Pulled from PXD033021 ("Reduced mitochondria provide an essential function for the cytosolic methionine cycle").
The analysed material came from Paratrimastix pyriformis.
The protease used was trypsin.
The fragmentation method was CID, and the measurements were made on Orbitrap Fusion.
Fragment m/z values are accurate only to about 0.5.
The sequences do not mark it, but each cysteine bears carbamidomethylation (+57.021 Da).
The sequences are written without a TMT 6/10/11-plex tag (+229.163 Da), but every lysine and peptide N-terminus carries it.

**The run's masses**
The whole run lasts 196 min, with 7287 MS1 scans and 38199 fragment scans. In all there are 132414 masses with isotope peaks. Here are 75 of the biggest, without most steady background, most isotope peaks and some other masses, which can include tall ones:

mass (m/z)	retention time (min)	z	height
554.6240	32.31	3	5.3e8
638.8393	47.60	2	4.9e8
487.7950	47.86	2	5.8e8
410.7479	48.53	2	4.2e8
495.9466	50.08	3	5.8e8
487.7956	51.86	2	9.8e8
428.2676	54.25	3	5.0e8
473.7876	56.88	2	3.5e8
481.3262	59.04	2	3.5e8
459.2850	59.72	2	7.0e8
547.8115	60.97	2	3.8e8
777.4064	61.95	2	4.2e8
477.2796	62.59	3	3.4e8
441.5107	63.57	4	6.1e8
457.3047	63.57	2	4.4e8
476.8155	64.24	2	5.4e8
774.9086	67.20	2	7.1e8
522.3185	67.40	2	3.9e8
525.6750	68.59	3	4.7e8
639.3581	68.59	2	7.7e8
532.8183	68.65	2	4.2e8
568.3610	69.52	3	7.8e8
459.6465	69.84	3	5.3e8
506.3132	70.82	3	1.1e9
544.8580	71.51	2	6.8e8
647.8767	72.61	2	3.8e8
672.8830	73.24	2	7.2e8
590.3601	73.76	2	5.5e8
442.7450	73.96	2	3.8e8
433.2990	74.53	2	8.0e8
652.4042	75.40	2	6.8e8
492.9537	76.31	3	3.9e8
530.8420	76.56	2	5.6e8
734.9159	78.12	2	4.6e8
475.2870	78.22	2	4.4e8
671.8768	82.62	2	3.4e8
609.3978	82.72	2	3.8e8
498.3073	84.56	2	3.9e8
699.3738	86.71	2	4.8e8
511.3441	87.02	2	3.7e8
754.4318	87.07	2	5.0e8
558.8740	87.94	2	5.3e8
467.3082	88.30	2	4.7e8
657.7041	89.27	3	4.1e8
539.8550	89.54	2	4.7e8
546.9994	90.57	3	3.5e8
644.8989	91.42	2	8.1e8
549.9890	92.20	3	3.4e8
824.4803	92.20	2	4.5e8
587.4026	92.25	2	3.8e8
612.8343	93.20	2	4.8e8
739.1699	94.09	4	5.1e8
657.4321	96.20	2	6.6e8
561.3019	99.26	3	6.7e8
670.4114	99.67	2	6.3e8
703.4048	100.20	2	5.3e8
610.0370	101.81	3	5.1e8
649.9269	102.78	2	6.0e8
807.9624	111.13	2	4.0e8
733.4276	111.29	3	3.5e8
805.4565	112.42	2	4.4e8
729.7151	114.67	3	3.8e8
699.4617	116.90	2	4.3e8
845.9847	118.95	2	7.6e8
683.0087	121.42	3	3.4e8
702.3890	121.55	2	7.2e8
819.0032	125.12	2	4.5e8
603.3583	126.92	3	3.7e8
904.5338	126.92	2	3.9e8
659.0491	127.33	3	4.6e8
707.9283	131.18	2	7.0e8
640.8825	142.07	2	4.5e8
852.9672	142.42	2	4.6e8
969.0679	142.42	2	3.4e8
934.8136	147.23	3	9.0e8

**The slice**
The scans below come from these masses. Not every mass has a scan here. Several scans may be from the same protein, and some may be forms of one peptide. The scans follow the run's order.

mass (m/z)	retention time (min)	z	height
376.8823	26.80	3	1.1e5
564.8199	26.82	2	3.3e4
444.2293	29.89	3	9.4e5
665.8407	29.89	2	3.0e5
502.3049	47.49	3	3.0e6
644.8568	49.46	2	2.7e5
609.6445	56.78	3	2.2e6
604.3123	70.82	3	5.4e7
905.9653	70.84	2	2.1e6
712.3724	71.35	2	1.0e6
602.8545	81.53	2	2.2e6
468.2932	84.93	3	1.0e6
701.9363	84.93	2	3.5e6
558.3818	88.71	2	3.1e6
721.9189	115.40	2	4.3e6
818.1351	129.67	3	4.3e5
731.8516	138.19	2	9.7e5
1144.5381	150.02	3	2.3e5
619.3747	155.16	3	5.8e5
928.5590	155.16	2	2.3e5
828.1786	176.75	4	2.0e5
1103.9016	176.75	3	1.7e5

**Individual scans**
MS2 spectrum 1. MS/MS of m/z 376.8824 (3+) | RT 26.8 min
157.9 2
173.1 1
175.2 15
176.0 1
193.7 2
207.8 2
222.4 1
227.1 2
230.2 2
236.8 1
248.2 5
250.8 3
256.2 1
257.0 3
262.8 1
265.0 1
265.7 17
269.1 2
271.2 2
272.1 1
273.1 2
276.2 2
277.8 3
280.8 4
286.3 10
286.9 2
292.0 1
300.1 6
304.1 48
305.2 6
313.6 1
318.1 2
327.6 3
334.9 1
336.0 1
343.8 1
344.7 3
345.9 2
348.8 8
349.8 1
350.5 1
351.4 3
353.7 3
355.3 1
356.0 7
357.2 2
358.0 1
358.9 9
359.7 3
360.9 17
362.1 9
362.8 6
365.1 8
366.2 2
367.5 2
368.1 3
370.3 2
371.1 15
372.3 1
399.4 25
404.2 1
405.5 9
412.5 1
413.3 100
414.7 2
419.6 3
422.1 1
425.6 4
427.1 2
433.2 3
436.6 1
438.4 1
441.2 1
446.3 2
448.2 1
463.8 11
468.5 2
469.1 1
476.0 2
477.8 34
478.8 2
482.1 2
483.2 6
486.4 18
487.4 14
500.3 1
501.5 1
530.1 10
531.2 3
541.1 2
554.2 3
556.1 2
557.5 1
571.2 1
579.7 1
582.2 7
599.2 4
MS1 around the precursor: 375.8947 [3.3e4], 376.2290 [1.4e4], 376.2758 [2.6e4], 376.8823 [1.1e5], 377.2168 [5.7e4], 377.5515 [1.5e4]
Fragment ions: 175.2: y1 +R; 304.1: y2 +E; 433.2: y3 +E; 530.1: y4 +P; 265.7: y4++; 413.3: b6++; 477.8: b7++ +E; 371.1: precursor-H2O+++; 531.2: y4 M+1
Candidate sequences:
1) RGGVPEER | near certain
Protein: NAD-dependent protein deacetylase sirtuin-2 (PAPYR_8209, A0ABQ8UDP1)

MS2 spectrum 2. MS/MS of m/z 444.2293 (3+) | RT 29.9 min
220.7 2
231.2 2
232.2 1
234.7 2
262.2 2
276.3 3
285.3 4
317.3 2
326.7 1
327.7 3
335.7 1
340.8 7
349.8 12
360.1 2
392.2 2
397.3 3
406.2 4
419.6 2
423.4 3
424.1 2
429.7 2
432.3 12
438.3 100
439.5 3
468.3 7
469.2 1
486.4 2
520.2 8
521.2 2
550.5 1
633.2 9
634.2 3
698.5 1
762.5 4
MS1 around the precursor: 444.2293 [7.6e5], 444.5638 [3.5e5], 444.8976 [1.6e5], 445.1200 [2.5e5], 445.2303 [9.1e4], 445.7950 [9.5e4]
Fragment ions: 360.1: y3 +QGR; 520.2: y4 +C; 633.2: y5 +L; 432.3: y7++ +TE; 468.3: b2 +TH; 285.3: b3++ +T; 349.8: b4++ +E; 406.2: b5++ +L; 340.8: b4-H2O++; 397.3: b5-H2O++; 438.3: precursor-H2O+++; 469.2: b2 M+1; 521.2: y4 M+1; 634.2: y5 M+1
Candidate sequences:
1) THTELCQGR | near certain
Protein: Dedicator of cytokinesis protein 7 (PAPYR_8543, A0ABQ8UAH6)

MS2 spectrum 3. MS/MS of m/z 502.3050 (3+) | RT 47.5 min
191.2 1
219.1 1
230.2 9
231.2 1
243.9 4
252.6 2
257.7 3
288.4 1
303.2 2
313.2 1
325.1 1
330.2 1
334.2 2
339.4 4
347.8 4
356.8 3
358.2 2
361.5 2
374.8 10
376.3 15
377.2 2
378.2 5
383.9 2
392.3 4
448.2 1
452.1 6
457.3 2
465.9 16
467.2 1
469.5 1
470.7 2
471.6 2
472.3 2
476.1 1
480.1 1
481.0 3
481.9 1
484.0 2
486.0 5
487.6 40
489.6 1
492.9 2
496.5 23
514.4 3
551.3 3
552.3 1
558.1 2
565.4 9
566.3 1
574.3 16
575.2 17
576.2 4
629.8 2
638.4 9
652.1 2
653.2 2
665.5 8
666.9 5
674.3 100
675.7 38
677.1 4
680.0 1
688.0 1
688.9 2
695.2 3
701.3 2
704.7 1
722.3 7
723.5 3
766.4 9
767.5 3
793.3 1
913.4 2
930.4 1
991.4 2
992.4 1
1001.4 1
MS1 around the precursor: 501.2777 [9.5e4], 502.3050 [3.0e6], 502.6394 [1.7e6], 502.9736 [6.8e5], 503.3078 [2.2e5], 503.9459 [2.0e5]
Fragment ions: 376.3: y1 +K; 575.2: y3 +AQ; 722.3: y4 +F; 991.4: y7 +PTA; 574.3: y8++ +R; 514.4: b2 +QR; 257.7: b2++; 356.8: b4++ +PT; 392.3: b5++ +A; 465.9: b6++ +F; 766.4: b5-NH3; 913.4: b6-NH3; 487.6: y7-H2O++ or y7-NH3++; 565.4: b8++ or y8-H2O++; 377.2: y1 M+1; 576.2: y3 M+1; 723.5: y4 M+1; 767.5: b5-NH3 M+1; 992.4: y7 M+1
Candidate sequences:
1) QRPTAFAQK | near certain
Protein: Dedicator of cytokinesis protein 7 (PAPYR_8543, A0ABQ8UAH6)

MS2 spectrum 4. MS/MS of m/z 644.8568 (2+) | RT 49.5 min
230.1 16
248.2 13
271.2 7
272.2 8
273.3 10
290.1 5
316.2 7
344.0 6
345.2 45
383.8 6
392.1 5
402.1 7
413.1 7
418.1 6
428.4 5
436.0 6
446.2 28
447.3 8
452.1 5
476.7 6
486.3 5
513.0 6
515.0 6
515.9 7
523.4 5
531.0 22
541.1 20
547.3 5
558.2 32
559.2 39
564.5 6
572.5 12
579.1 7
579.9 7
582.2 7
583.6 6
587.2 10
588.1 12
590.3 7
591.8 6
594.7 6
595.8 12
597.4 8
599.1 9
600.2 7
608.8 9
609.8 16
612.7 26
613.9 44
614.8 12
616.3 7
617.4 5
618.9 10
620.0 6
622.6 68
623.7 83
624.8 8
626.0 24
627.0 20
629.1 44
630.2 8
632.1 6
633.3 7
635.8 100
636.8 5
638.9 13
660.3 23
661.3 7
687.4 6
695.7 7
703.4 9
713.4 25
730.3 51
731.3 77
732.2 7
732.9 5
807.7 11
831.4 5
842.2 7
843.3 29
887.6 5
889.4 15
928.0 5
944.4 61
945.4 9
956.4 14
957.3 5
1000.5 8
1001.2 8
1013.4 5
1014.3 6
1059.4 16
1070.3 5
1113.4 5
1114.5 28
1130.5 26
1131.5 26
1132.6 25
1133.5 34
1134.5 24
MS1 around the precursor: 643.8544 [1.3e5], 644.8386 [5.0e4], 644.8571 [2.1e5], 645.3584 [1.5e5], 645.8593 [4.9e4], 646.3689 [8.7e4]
Fragment ions: 558.2: y5; 629.1: y6 +A; 730.3: y7 +T; 843.3: y8 +I; 944.4: y9 +T; 345.2: b1 +D; 446.2: b2 +T; 559.2: b3 +I; 660.3: b4 +T; 731.3: b5 +A; 956.4: b7 +PQ; 1013.4: b8 +G; 1114.5: b9 +T; 713.4: b5-H2O; 418.1: a2; 541.1: b3-H2O or y5-NH3; 635.8: precursor-H2O++; 447.3: b2 M+1; 630.2: y6 M+1; 661.3: b4 M+1; 732.2: b5 M+1; 945.4: y9 M+1; 957.3: b7 M+1
Candidate sequences:
1) DTITAPQGTR | near certain
Protein: NAD-dependent protein deacetylase sirtuin-2 (PAPYR_8209, A0ABQ8UDP1)

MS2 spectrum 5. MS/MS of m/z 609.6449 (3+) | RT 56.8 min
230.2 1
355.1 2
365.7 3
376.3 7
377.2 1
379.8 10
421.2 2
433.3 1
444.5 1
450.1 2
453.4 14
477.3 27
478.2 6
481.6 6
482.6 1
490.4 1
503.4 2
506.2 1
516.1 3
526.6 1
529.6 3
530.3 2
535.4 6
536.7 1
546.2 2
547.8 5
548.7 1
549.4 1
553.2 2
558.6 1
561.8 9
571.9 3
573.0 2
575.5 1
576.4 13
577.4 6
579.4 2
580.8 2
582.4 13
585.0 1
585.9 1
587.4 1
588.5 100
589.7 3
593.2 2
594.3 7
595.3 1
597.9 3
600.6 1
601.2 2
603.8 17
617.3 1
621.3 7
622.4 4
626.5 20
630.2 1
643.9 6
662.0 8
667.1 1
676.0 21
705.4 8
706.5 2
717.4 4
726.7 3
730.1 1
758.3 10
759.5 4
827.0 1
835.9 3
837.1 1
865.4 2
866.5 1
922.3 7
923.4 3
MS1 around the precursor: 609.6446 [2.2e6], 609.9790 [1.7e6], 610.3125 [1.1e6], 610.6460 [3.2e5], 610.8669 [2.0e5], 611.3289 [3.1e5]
Fragment ions: 376.3: y1 +K; 477.3: y2 +T; 576.4: y3 +V; 705.4: y4 +E; 922.3: y6 +GC; 535.4: y7++ +M[Oxidation]; 621.3: b3 +YID; 758.3: b4 +H; 379.8: b4++; 481.6: b6++ +M[Oxidation]G; 561.8: b7++ +C; 626.5: b8++ +E; 676.0: b9++ +V; 593.2: a3; 453.4: b5++ or y6-NH3++; 377.2: y1 M+1; 577.4: y3 M+1; 706.5: y4 M+1; 759.5: b4 M+1; 923.4: y6 M+1
Candidate sequences:
1) YIDHM[Oxidation]GCEVTK | near certain
Protein: Coronin (PAPYR_8225, A0ABQ8UB24)

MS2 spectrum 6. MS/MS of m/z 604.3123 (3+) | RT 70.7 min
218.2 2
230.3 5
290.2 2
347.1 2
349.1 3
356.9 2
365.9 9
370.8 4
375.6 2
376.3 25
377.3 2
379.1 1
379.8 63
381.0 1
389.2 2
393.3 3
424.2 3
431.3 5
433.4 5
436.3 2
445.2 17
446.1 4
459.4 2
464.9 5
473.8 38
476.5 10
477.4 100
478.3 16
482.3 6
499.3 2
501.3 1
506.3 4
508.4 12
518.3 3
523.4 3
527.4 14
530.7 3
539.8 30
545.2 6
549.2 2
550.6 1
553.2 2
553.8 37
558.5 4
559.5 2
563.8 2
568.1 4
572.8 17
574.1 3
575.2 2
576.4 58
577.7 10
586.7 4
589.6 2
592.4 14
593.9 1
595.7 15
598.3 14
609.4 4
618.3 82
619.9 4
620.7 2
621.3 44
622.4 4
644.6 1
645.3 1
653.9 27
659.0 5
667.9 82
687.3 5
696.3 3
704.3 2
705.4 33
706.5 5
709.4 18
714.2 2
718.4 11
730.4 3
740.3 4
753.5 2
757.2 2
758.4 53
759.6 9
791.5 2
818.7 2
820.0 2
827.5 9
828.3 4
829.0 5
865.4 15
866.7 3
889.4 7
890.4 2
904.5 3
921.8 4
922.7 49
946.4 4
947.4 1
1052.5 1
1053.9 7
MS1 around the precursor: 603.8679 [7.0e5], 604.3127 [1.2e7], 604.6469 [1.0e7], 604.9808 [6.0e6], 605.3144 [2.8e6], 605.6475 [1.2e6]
Compared with scan 5, the neutral mass is about 16.00 Da lighter. Recurring here: that scan's b3, b4, b4++, y1, y2, y3 and y4. Moved by the same mass, divided by the ion's charge: that scan's b7++ to 553.8, b8++ to 618.3, b9++ to 667.9, y7++ to 527.4.
Fragment ions: 376.3: y1 +K; 477.4: y2 +T; 576.4: y3 +V; 705.4: y4 +E; 865.4: y5 +C; 433.4: y5++; 527.4: y7++ +MG; 595.7: y8++ +H; 393.3: b1 +Y; 506.3: b2 +I; 621.3: b3 +D; 758.4: b4 +H; 379.8: b4++; 889.4: b5 +M; 445.2: b5++; 946.4: b6 +G; 553.8: b7++ +C; 618.3: b8++ +E; 667.9: b9++ +V; 718.4: b10++ +T; 904.5: y6-H2O; 709.4: b10-H2O++; 473.8: b6++ or y10+++; 598.3: precursor-H2O+++; 377.3: y1 M+1; 622.4: b3 M+1; 706.5: y4 M+1; 759.6: b4 M+1; 890.4: b5 M+1; 947.4: b6 M+1
Candidate sequences:
1) YIDHMGCEVTK | near certain
Protein: Coronin (PAPYR_8225, A0ABQ8UB24)

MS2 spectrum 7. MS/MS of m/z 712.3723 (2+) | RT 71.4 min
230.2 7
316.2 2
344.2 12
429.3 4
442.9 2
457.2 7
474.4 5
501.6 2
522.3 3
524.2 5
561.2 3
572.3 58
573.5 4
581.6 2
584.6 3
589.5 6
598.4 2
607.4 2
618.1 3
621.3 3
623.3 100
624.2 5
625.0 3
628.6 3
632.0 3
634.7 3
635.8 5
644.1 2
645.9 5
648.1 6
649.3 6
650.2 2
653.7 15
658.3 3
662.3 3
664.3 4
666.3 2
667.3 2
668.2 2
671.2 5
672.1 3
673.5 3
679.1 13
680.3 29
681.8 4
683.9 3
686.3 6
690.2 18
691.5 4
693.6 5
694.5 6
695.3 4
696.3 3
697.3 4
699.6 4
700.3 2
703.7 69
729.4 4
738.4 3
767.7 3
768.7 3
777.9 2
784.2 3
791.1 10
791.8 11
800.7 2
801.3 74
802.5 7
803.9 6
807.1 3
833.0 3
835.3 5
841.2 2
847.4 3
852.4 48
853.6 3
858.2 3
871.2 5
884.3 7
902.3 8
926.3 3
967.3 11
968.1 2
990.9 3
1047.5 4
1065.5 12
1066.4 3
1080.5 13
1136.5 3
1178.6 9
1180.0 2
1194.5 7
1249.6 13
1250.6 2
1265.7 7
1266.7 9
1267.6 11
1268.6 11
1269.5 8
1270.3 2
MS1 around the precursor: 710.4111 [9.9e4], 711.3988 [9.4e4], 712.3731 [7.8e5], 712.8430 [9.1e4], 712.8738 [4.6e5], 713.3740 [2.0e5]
Fragment ions: 522.3: y4; 623.3: y5 +T; 738.4: y6 +D; 852.4: y7 +N; 967.3: y8 +D; 1080.5: y9 +L; 344.2: b1 +N; 457.2: b2 +L; 572.3: b3 +D; 686.3: b4 +N; 801.3: b5 +D; 902.3: b6 +T; 1065.5: b7 +Y; 1178.6: b8 +L; 1249.6: b9 +A; 884.3: b6-H2O; 1047.5: b7-H2O; 316.2: a1; 429.3: a2; 658.3: a4; 703.7: precursor-H2O++; 573.5: b3 M+1; 624.2: y5 M+1; 853.6: y7 M+1; 1066.4: b7 M+1; 1250.6: b9 M+1
Candidate sequences:
1) NLDNDTYLAR | near certain
Protein: NAD-dependent protein deacetylase sirtuin-2 (PAPYR_8209, A0ABQ8UDP1)

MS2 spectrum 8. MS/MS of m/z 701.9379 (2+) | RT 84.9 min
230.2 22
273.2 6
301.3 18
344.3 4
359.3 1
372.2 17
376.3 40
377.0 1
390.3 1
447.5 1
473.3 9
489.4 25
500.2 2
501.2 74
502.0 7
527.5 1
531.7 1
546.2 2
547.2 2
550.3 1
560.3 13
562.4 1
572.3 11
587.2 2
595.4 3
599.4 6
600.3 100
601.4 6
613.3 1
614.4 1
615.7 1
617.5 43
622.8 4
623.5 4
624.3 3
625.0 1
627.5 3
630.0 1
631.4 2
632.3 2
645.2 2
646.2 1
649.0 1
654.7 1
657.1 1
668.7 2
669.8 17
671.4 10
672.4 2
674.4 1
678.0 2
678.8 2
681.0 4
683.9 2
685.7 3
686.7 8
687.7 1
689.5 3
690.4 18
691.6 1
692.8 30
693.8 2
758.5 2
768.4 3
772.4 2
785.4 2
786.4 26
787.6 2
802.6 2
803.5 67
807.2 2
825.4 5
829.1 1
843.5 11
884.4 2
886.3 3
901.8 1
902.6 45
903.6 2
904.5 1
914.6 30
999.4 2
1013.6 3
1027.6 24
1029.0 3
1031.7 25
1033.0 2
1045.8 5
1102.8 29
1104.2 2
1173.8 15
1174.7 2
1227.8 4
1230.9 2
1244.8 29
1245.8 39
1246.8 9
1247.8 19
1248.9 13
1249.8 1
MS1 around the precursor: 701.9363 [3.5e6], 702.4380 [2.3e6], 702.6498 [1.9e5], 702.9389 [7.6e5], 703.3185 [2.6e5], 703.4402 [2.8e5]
Fragment ions: 376.3: y1 +K; 489.4: y2 +L; 560.3: y3 +A; 617.5: y4 +G; 803.5: y6 +VS; 902.6: y7 +V; 1031.7: y8 +E; 1102.8: y9 +A; 301.3: b1 +A; 372.2: b2 +A; 501.2: b3 +E; 600.3: b4 +V; 786.4: b6 +VS; 843.5: b7 +G; 914.6: b8 +A; 1027.6: b9 +L; 599.4: y4-H2O; 1013.6: y8-H2O; 768.4: b6-H2O; 825.4: b7-H2O; 273.2: a1; 344.3: a2; 473.3: a3; 572.3: a4; 758.5: a6; 692.8: precursor-H2O++; 601.4: b4 M+1; 787.6: b6 M+1; 903.6: y7 M+1
Candidate sequences:
1) AAEVVSGALK | near certain
Protein: Dedicator of cytokinesis protein 7 (PAPYR_8543, A0ABQ8UAH6)

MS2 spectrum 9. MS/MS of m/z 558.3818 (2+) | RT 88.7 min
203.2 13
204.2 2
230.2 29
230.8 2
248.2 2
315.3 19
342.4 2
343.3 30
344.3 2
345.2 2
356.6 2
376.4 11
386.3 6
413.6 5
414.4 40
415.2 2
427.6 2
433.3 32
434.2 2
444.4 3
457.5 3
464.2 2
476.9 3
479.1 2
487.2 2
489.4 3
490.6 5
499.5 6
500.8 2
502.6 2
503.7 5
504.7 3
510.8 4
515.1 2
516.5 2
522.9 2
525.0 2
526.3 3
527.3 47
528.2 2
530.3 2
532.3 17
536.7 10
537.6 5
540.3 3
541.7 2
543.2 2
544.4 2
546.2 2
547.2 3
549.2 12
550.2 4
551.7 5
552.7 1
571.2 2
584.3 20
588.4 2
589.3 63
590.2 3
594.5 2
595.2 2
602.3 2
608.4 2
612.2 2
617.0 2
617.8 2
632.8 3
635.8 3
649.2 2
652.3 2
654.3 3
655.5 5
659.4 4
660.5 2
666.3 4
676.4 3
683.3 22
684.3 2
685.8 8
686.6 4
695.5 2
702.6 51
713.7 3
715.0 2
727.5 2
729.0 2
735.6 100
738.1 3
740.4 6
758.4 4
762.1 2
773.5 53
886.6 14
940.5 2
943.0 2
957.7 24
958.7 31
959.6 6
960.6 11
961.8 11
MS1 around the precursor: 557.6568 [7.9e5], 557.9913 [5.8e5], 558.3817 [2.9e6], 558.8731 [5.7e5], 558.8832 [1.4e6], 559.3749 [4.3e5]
Fragment ions: 376.4: y1 +K; 433.3: y2 +G; 532.3: y3 +V; 589.3: y4 +G; 702.6: y5 +L; 773.5: y6 +A; 343.3: b1 +L; 414.4: b2 +A; 527.3: b3 +L; 584.3: b4 +G; 683.3: b5 +V; 740.4: b6 +G; 315.3: a1; 386.3: a2; 499.5: a3; 549.2: precursor-H2O++; 434.2: y2 M+1; 528.2: b3 M+1; 590.2: y4 M+1; 684.3: b5 M+1
Candidate sequences:
1) LALGVGK | near certain
Protein: Dedicator of cytokinesis protein 7 (PAPYR_8543, A0ABQ8UAH6)

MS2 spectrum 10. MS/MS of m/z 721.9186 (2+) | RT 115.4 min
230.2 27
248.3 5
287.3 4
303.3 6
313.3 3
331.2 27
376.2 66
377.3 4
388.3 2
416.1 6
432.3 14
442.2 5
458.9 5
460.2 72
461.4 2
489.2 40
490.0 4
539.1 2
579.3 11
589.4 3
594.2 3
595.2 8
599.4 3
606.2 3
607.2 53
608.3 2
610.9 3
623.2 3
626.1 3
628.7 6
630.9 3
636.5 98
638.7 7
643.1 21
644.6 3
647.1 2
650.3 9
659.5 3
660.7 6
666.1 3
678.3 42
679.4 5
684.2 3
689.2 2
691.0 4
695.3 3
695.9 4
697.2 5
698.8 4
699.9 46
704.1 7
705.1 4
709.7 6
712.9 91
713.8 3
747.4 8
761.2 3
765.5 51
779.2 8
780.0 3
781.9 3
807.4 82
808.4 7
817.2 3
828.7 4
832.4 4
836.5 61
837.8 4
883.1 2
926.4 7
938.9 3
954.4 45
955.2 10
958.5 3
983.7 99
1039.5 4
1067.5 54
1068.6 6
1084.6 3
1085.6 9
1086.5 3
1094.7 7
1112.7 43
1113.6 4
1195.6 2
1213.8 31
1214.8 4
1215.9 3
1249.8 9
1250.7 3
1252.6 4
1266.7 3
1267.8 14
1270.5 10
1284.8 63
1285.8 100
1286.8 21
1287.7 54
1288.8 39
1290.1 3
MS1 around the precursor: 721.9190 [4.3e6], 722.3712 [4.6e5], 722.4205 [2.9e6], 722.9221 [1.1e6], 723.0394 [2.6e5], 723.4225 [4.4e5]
Fragment ions: 376.2: y1 +K; 489.2: y2 +L; 636.5: y3 +F; 765.5: y4 +E; 836.5: y5 +A; 983.7: y6 +F; 1112.7: y7 +E; 331.2: b1 +T; 460.2: b2 +E; 607.2: b3 +F; 678.3: b4 +A; 807.4: b5 +E; 954.4: b6 +F; 1067.5: b7 +L; 747.4: y4-H2O; 442.2: b2-H2O; 589.4: b3-H2O; 303.3: a1; 432.3: a2; 579.3: a3; 650.3: a4; 926.4: a6; 1039.5: a7; 712.9: precursor-H2O++; 377.3: y1 M+1; 461.4: b2 M+1; 608.3: b3 M+1; 679.4: b4 M+1; 808.4: b5 M+1; 955.2: b6 M+1; 1068.6: b7 M+1; 1113.6: y7 M+1
Candidate sequences:
1) TEFAEFLK | near certain
Protein: Dedicator of cytokinesis protein 7 (PAPYR_8543, A0ABQ8UAH6)

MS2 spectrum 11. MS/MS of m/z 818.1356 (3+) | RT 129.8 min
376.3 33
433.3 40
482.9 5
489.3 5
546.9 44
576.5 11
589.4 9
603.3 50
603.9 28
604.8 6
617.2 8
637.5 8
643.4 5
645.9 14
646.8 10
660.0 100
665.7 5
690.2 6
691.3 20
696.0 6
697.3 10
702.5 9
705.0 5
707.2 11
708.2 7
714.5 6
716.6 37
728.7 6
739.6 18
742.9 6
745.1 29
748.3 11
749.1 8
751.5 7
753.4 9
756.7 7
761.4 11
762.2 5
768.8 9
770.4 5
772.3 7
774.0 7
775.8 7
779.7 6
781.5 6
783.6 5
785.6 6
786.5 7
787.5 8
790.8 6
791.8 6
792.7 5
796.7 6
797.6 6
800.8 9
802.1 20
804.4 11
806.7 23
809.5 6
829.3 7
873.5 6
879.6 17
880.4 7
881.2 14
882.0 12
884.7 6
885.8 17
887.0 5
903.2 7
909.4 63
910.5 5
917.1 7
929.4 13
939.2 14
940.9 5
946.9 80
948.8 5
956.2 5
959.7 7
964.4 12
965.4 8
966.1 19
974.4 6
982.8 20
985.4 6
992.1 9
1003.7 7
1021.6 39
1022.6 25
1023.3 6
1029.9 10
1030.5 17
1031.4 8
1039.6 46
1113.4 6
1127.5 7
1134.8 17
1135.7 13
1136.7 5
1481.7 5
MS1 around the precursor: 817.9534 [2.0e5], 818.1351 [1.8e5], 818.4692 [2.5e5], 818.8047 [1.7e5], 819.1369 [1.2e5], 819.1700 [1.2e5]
Fragment ions: 376.3: y1 +K; 489.3: y2 +L; 576.5: y3 +S; 691.3: y4 +D; 804.4: y5 +L; 964.4: y6 +C; 1021.6: y7 +G; 1134.8: y8 +I; 546.9: b8++; 603.3: b9++ +L; 660.0: b10++ +I; 716.6: b11++ +I; 745.1: b12++ +G; 939.2: b15++ +CLD; 982.8: b16++ +S; 786.5: y5-H2O; 787.5: y5-NH3; 965.4: y6 M+1; 1022.6: y7 M+1; 1135.7: y8 M+1
Candidate sequences:
1) GLTPVHEELIIGCLDSLK | near certain
Protein: Dedicator of cytokinesis protein 7 (PAPYR_8543, A0ABQ8UAH6)

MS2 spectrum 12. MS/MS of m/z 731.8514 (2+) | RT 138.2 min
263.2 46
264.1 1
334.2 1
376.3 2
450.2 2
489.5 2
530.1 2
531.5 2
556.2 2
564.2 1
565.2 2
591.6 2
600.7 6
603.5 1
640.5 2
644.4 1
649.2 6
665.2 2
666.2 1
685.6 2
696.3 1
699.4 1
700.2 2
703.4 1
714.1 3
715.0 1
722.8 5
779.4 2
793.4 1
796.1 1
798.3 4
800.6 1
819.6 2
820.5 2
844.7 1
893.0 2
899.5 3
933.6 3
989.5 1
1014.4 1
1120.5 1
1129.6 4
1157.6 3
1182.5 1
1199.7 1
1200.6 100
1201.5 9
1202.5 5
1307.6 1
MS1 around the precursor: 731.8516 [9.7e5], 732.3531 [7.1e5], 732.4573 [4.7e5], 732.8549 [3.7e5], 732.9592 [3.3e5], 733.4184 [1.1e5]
Fragment ions: 263.2: y2 +PF; 798.3: b4; 899.5: b5 +T; 1129.6: b7 +DD; 1200.6: b8 +A; 722.8: precursor-H2O++; 1201.5: b8 M+1
Candidate sequences:
1) YYELTDDAPF | near certain
Protein: Coronin (PAPYR_8225, A0ABQ8UB24)

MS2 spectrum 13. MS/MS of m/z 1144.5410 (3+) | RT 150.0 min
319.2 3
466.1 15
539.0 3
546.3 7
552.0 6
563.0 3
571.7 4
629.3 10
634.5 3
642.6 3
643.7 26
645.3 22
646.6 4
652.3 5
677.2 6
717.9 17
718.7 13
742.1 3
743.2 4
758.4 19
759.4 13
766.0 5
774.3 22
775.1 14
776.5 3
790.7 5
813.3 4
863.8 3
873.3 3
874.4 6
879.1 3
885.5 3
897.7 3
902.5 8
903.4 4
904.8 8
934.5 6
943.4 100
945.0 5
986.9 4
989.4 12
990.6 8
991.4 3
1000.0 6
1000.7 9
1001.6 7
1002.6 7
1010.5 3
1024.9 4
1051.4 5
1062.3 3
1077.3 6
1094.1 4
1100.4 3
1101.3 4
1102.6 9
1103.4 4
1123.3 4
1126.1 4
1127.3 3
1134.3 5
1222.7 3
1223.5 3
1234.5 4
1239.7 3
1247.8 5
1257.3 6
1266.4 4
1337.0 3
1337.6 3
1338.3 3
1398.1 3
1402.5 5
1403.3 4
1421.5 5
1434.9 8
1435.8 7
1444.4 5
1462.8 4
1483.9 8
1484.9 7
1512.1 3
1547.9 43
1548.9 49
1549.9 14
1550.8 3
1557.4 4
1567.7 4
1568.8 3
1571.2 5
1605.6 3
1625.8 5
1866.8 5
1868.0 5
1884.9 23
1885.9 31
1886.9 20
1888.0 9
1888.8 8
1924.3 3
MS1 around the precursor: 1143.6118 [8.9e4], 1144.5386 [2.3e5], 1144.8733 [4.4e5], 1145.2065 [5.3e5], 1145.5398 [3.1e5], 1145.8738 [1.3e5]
Fragment ions: 319.2: y3 +GSR; 466.1: y4 +F; 629.3: y5 +Y; 902.5: y7 +CL; 989.4: y8 +S; 1884.9: y15; 943.4: y15++; 1337.6: y23++; 546.3: b3 +SQT; 645.3: b4 +V; 758.4: b5 +I; 717.9: b12++; 1547.9: b13 +I; 904.8: b15++ +PY; 1483.9: b24++; 1557.4: b25++ +F; 1102.6: y9 or b8; 1434.9: b12 or y25-H2O++; 903.4: y7 M+1; 990.6: y8 M+1; 1885.9: y15 M+1
Candidate sequences:
1) SQTVIDQTGSGMIPYYDEDLSCLYFGSR | near certain
Protein: Coronin (PAPYR_8225, A0ABQ8UB24)

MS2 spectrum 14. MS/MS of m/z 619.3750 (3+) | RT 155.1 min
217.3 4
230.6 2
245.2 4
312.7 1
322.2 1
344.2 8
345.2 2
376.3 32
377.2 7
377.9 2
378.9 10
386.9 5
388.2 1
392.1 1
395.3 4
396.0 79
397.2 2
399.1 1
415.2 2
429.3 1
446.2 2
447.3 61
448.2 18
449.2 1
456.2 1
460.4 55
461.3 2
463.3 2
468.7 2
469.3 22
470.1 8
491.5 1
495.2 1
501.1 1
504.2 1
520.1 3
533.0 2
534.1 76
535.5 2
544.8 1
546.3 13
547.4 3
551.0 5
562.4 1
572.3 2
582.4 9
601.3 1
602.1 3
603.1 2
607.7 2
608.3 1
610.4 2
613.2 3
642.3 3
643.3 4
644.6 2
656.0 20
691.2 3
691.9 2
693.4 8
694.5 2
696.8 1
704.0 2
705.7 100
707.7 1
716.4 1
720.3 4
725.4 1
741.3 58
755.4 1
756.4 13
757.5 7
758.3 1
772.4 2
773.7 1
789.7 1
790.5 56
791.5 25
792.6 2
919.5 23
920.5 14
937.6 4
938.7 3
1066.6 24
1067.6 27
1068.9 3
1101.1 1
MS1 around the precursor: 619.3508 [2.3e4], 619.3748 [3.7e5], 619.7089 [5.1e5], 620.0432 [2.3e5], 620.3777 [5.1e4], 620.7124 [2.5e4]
Fragment ions: 376.3: y1 +K; 447.3: y2 +A; 546.3: y3 +V; 693.4: y4 +F; 790.5: y5 +P; 396.0: y5++; 937.6: y6 +F; 469.3: y6++; 551.0: y7++ +Y; 572.3: b4; 643.3: b5 +A; 756.4: b6 +L; 378.9: b6++; 919.5: b7 +Y; 460.4: b7++; 1066.6: b8 +F; 534.1: b8++; 582.4: b9++ +P; 656.0: b10++ +F; 705.7: b11++ +V; 741.3: b12++ +A; 377.2: y1 M+1; 448.2: y2 M+1; 547.4: y3 M+1; 694.5: y4 M+1; 757.5: b6 M+1; 791.5: y5 M+1; 920.5: b7 M+1; 938.7: y6 M+1
Candidate sequences:
1) ASLAALYFPFVAK | near certain
Protein: Dedicator of cytokinesis protein 7 (PAPYR_8543, A0ABQ8UAH6)

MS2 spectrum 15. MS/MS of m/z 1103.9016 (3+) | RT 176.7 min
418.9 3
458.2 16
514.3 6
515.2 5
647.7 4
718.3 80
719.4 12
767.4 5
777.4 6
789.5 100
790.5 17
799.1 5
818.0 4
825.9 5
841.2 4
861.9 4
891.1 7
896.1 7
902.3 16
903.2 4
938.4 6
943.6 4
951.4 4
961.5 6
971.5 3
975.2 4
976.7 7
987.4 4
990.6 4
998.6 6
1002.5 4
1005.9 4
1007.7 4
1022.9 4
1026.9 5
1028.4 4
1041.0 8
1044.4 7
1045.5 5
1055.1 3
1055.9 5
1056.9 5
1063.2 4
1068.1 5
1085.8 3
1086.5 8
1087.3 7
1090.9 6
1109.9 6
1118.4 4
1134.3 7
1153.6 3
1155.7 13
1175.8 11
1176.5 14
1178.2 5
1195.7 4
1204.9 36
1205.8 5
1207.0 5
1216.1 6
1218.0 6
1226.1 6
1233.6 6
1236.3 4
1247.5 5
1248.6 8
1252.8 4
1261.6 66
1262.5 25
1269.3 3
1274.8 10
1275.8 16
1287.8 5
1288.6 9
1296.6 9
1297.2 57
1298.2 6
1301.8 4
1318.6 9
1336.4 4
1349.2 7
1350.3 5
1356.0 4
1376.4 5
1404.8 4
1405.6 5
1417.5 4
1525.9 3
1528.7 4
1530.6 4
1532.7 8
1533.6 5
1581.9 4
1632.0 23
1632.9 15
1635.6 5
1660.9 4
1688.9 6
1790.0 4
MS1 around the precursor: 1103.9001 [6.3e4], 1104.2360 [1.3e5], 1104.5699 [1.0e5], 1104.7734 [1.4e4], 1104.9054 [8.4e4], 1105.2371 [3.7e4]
Fragment ions: 458.2: y4; 718.3: y6 +PY; 789.5: y7 +A; 902.3: y8 +I; 1068.1: y19++; 1175.8: b9; 1274.8: b10 +V; 1532.7: b12 +EE; 1632.0: b13 +V; 1688.9: b14 +G; 1790.0: b15 +T; 1204.9: b20++; 1261.6: b21++ +I; 1296.6: b22++ +A; 719.4: y6 M+1; 790.5: y7 M+1; 903.2: y8 M+1; 1533.6: b12 M+1; 1632.9: b13 M+1
Candidate sequences:
1) TLAQAFNSIVEEVGTTCEEVIAPYPVSR | near certain
Protein: Dedicator of cytokinesis protein 7 (PAPYR_8543, A0ABQ8UAH6)

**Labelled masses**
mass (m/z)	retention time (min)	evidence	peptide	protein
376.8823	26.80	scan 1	RGGVPEER	NAD-dependent protein deacetylase sirtuin-2 (A0ABQ8UDP1)
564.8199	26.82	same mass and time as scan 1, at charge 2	RGGVPEER	NAD-dependent protein deacetylase sirtuin-2 (A0ABQ8UDP1)
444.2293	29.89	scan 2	THTELCQGR	Dedicator of cytokinesis protein 7 (A0ABQ8UAH6)
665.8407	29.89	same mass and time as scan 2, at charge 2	THTELCQGR	Dedicator of cytokinesis protein 7 (A0ABQ8UAH6)
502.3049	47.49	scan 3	QRPTAFAQK	Dedicator of cytokinesis protein 7 (A0ABQ8UAH6)
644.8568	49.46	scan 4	DTITAPQGTR	NAD-dependent protein deacetylase sirtuin-2 (A0ABQ8UDP1)
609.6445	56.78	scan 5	YIDHM[Oxidation]GCEVTK	Coronin (A0ABQ8UB24)
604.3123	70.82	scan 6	YIDHMGCEVTK	Coronin (A0ABQ8UB24)
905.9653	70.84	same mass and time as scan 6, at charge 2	YIDHMGCEVTK	Coronin (A0ABQ8UB24)
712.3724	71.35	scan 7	NLDNDTYLAR	NAD-dependent protein deacetylase sirtuin-2 (A0ABQ8UDP1)
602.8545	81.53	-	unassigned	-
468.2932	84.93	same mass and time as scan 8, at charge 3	AAEVVSGALK	Dedicator of cytokinesis protein 7 (A0ABQ8UAH6)
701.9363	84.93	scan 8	AAEVVSGALK	Dedicator of cytokinesis protein 7 (A0ABQ8UAH6)
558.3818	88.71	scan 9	LALGVGK	Dedicator of cytokinesis protein 7 (A0ABQ8UAH6)
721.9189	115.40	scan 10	TEFAEFLK	Dedicator of cytokinesis protein 7 (A0ABQ8UAH6)
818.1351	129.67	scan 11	GLTPVHEELIIGCLDSLK	Dedicator of cytokinesis protein 7 (A0ABQ8UAH6)
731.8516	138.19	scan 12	YYELTDDAPF	Coronin (A0ABQ8UB24)
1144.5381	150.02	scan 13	SQTVIDQTGSGMIPYYDEDLSCLYFGSR	Coronin (A0ABQ8UB24)
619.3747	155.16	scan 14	ASLAALYFPFVAK	Dedicator of cytokinesis protein 7 (A0ABQ8UAH6)
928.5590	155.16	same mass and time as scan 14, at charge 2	ASLAALYFPFVAK	Dedicator of cytokinesis protein 7 (A0ABQ8UAH6)
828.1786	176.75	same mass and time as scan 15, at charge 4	TLAQAFNSIVEEVGTTCEEVIAPYPVSR	Dedicator of cytokinesis protein 7 (A0ABQ8UAH6)
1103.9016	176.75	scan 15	TLAQAFNSIVEEVGTTCEEVIAPYPVSR	Dedicator of cytokinesis protein 7 (A0ABQ8UAH6)

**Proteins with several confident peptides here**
- Scans 1, 4 and 7: 3 peptides of NAD-dependent protein deacetylase sirtuin-2 (PAPYR_8209, A0ABQ8UDP1). These scans cover residues 709-718, 872-879 and 1086-1095 of its 1135 residues.
- Scans 2, 3, 8, 9, 10, 11, 14 and 15: 8 peptides of Dedicator of cytokinesis protein 7 (PAPYR_8543, A0ABQ8UAH6). These scans cover residues 166-178, 629-646, 904-912, 933-939, 1110-1118, 1219-1228, 1271-1278 and 1302-1329 of its 1419 residues.
- Scans 5, 6, 12 and 13: 3 peptides of Coronin (PAPYR_8225, A0ABQ8UB24). These scans cover residues 302-329, 336-345 and 368-378 of its 513 residues.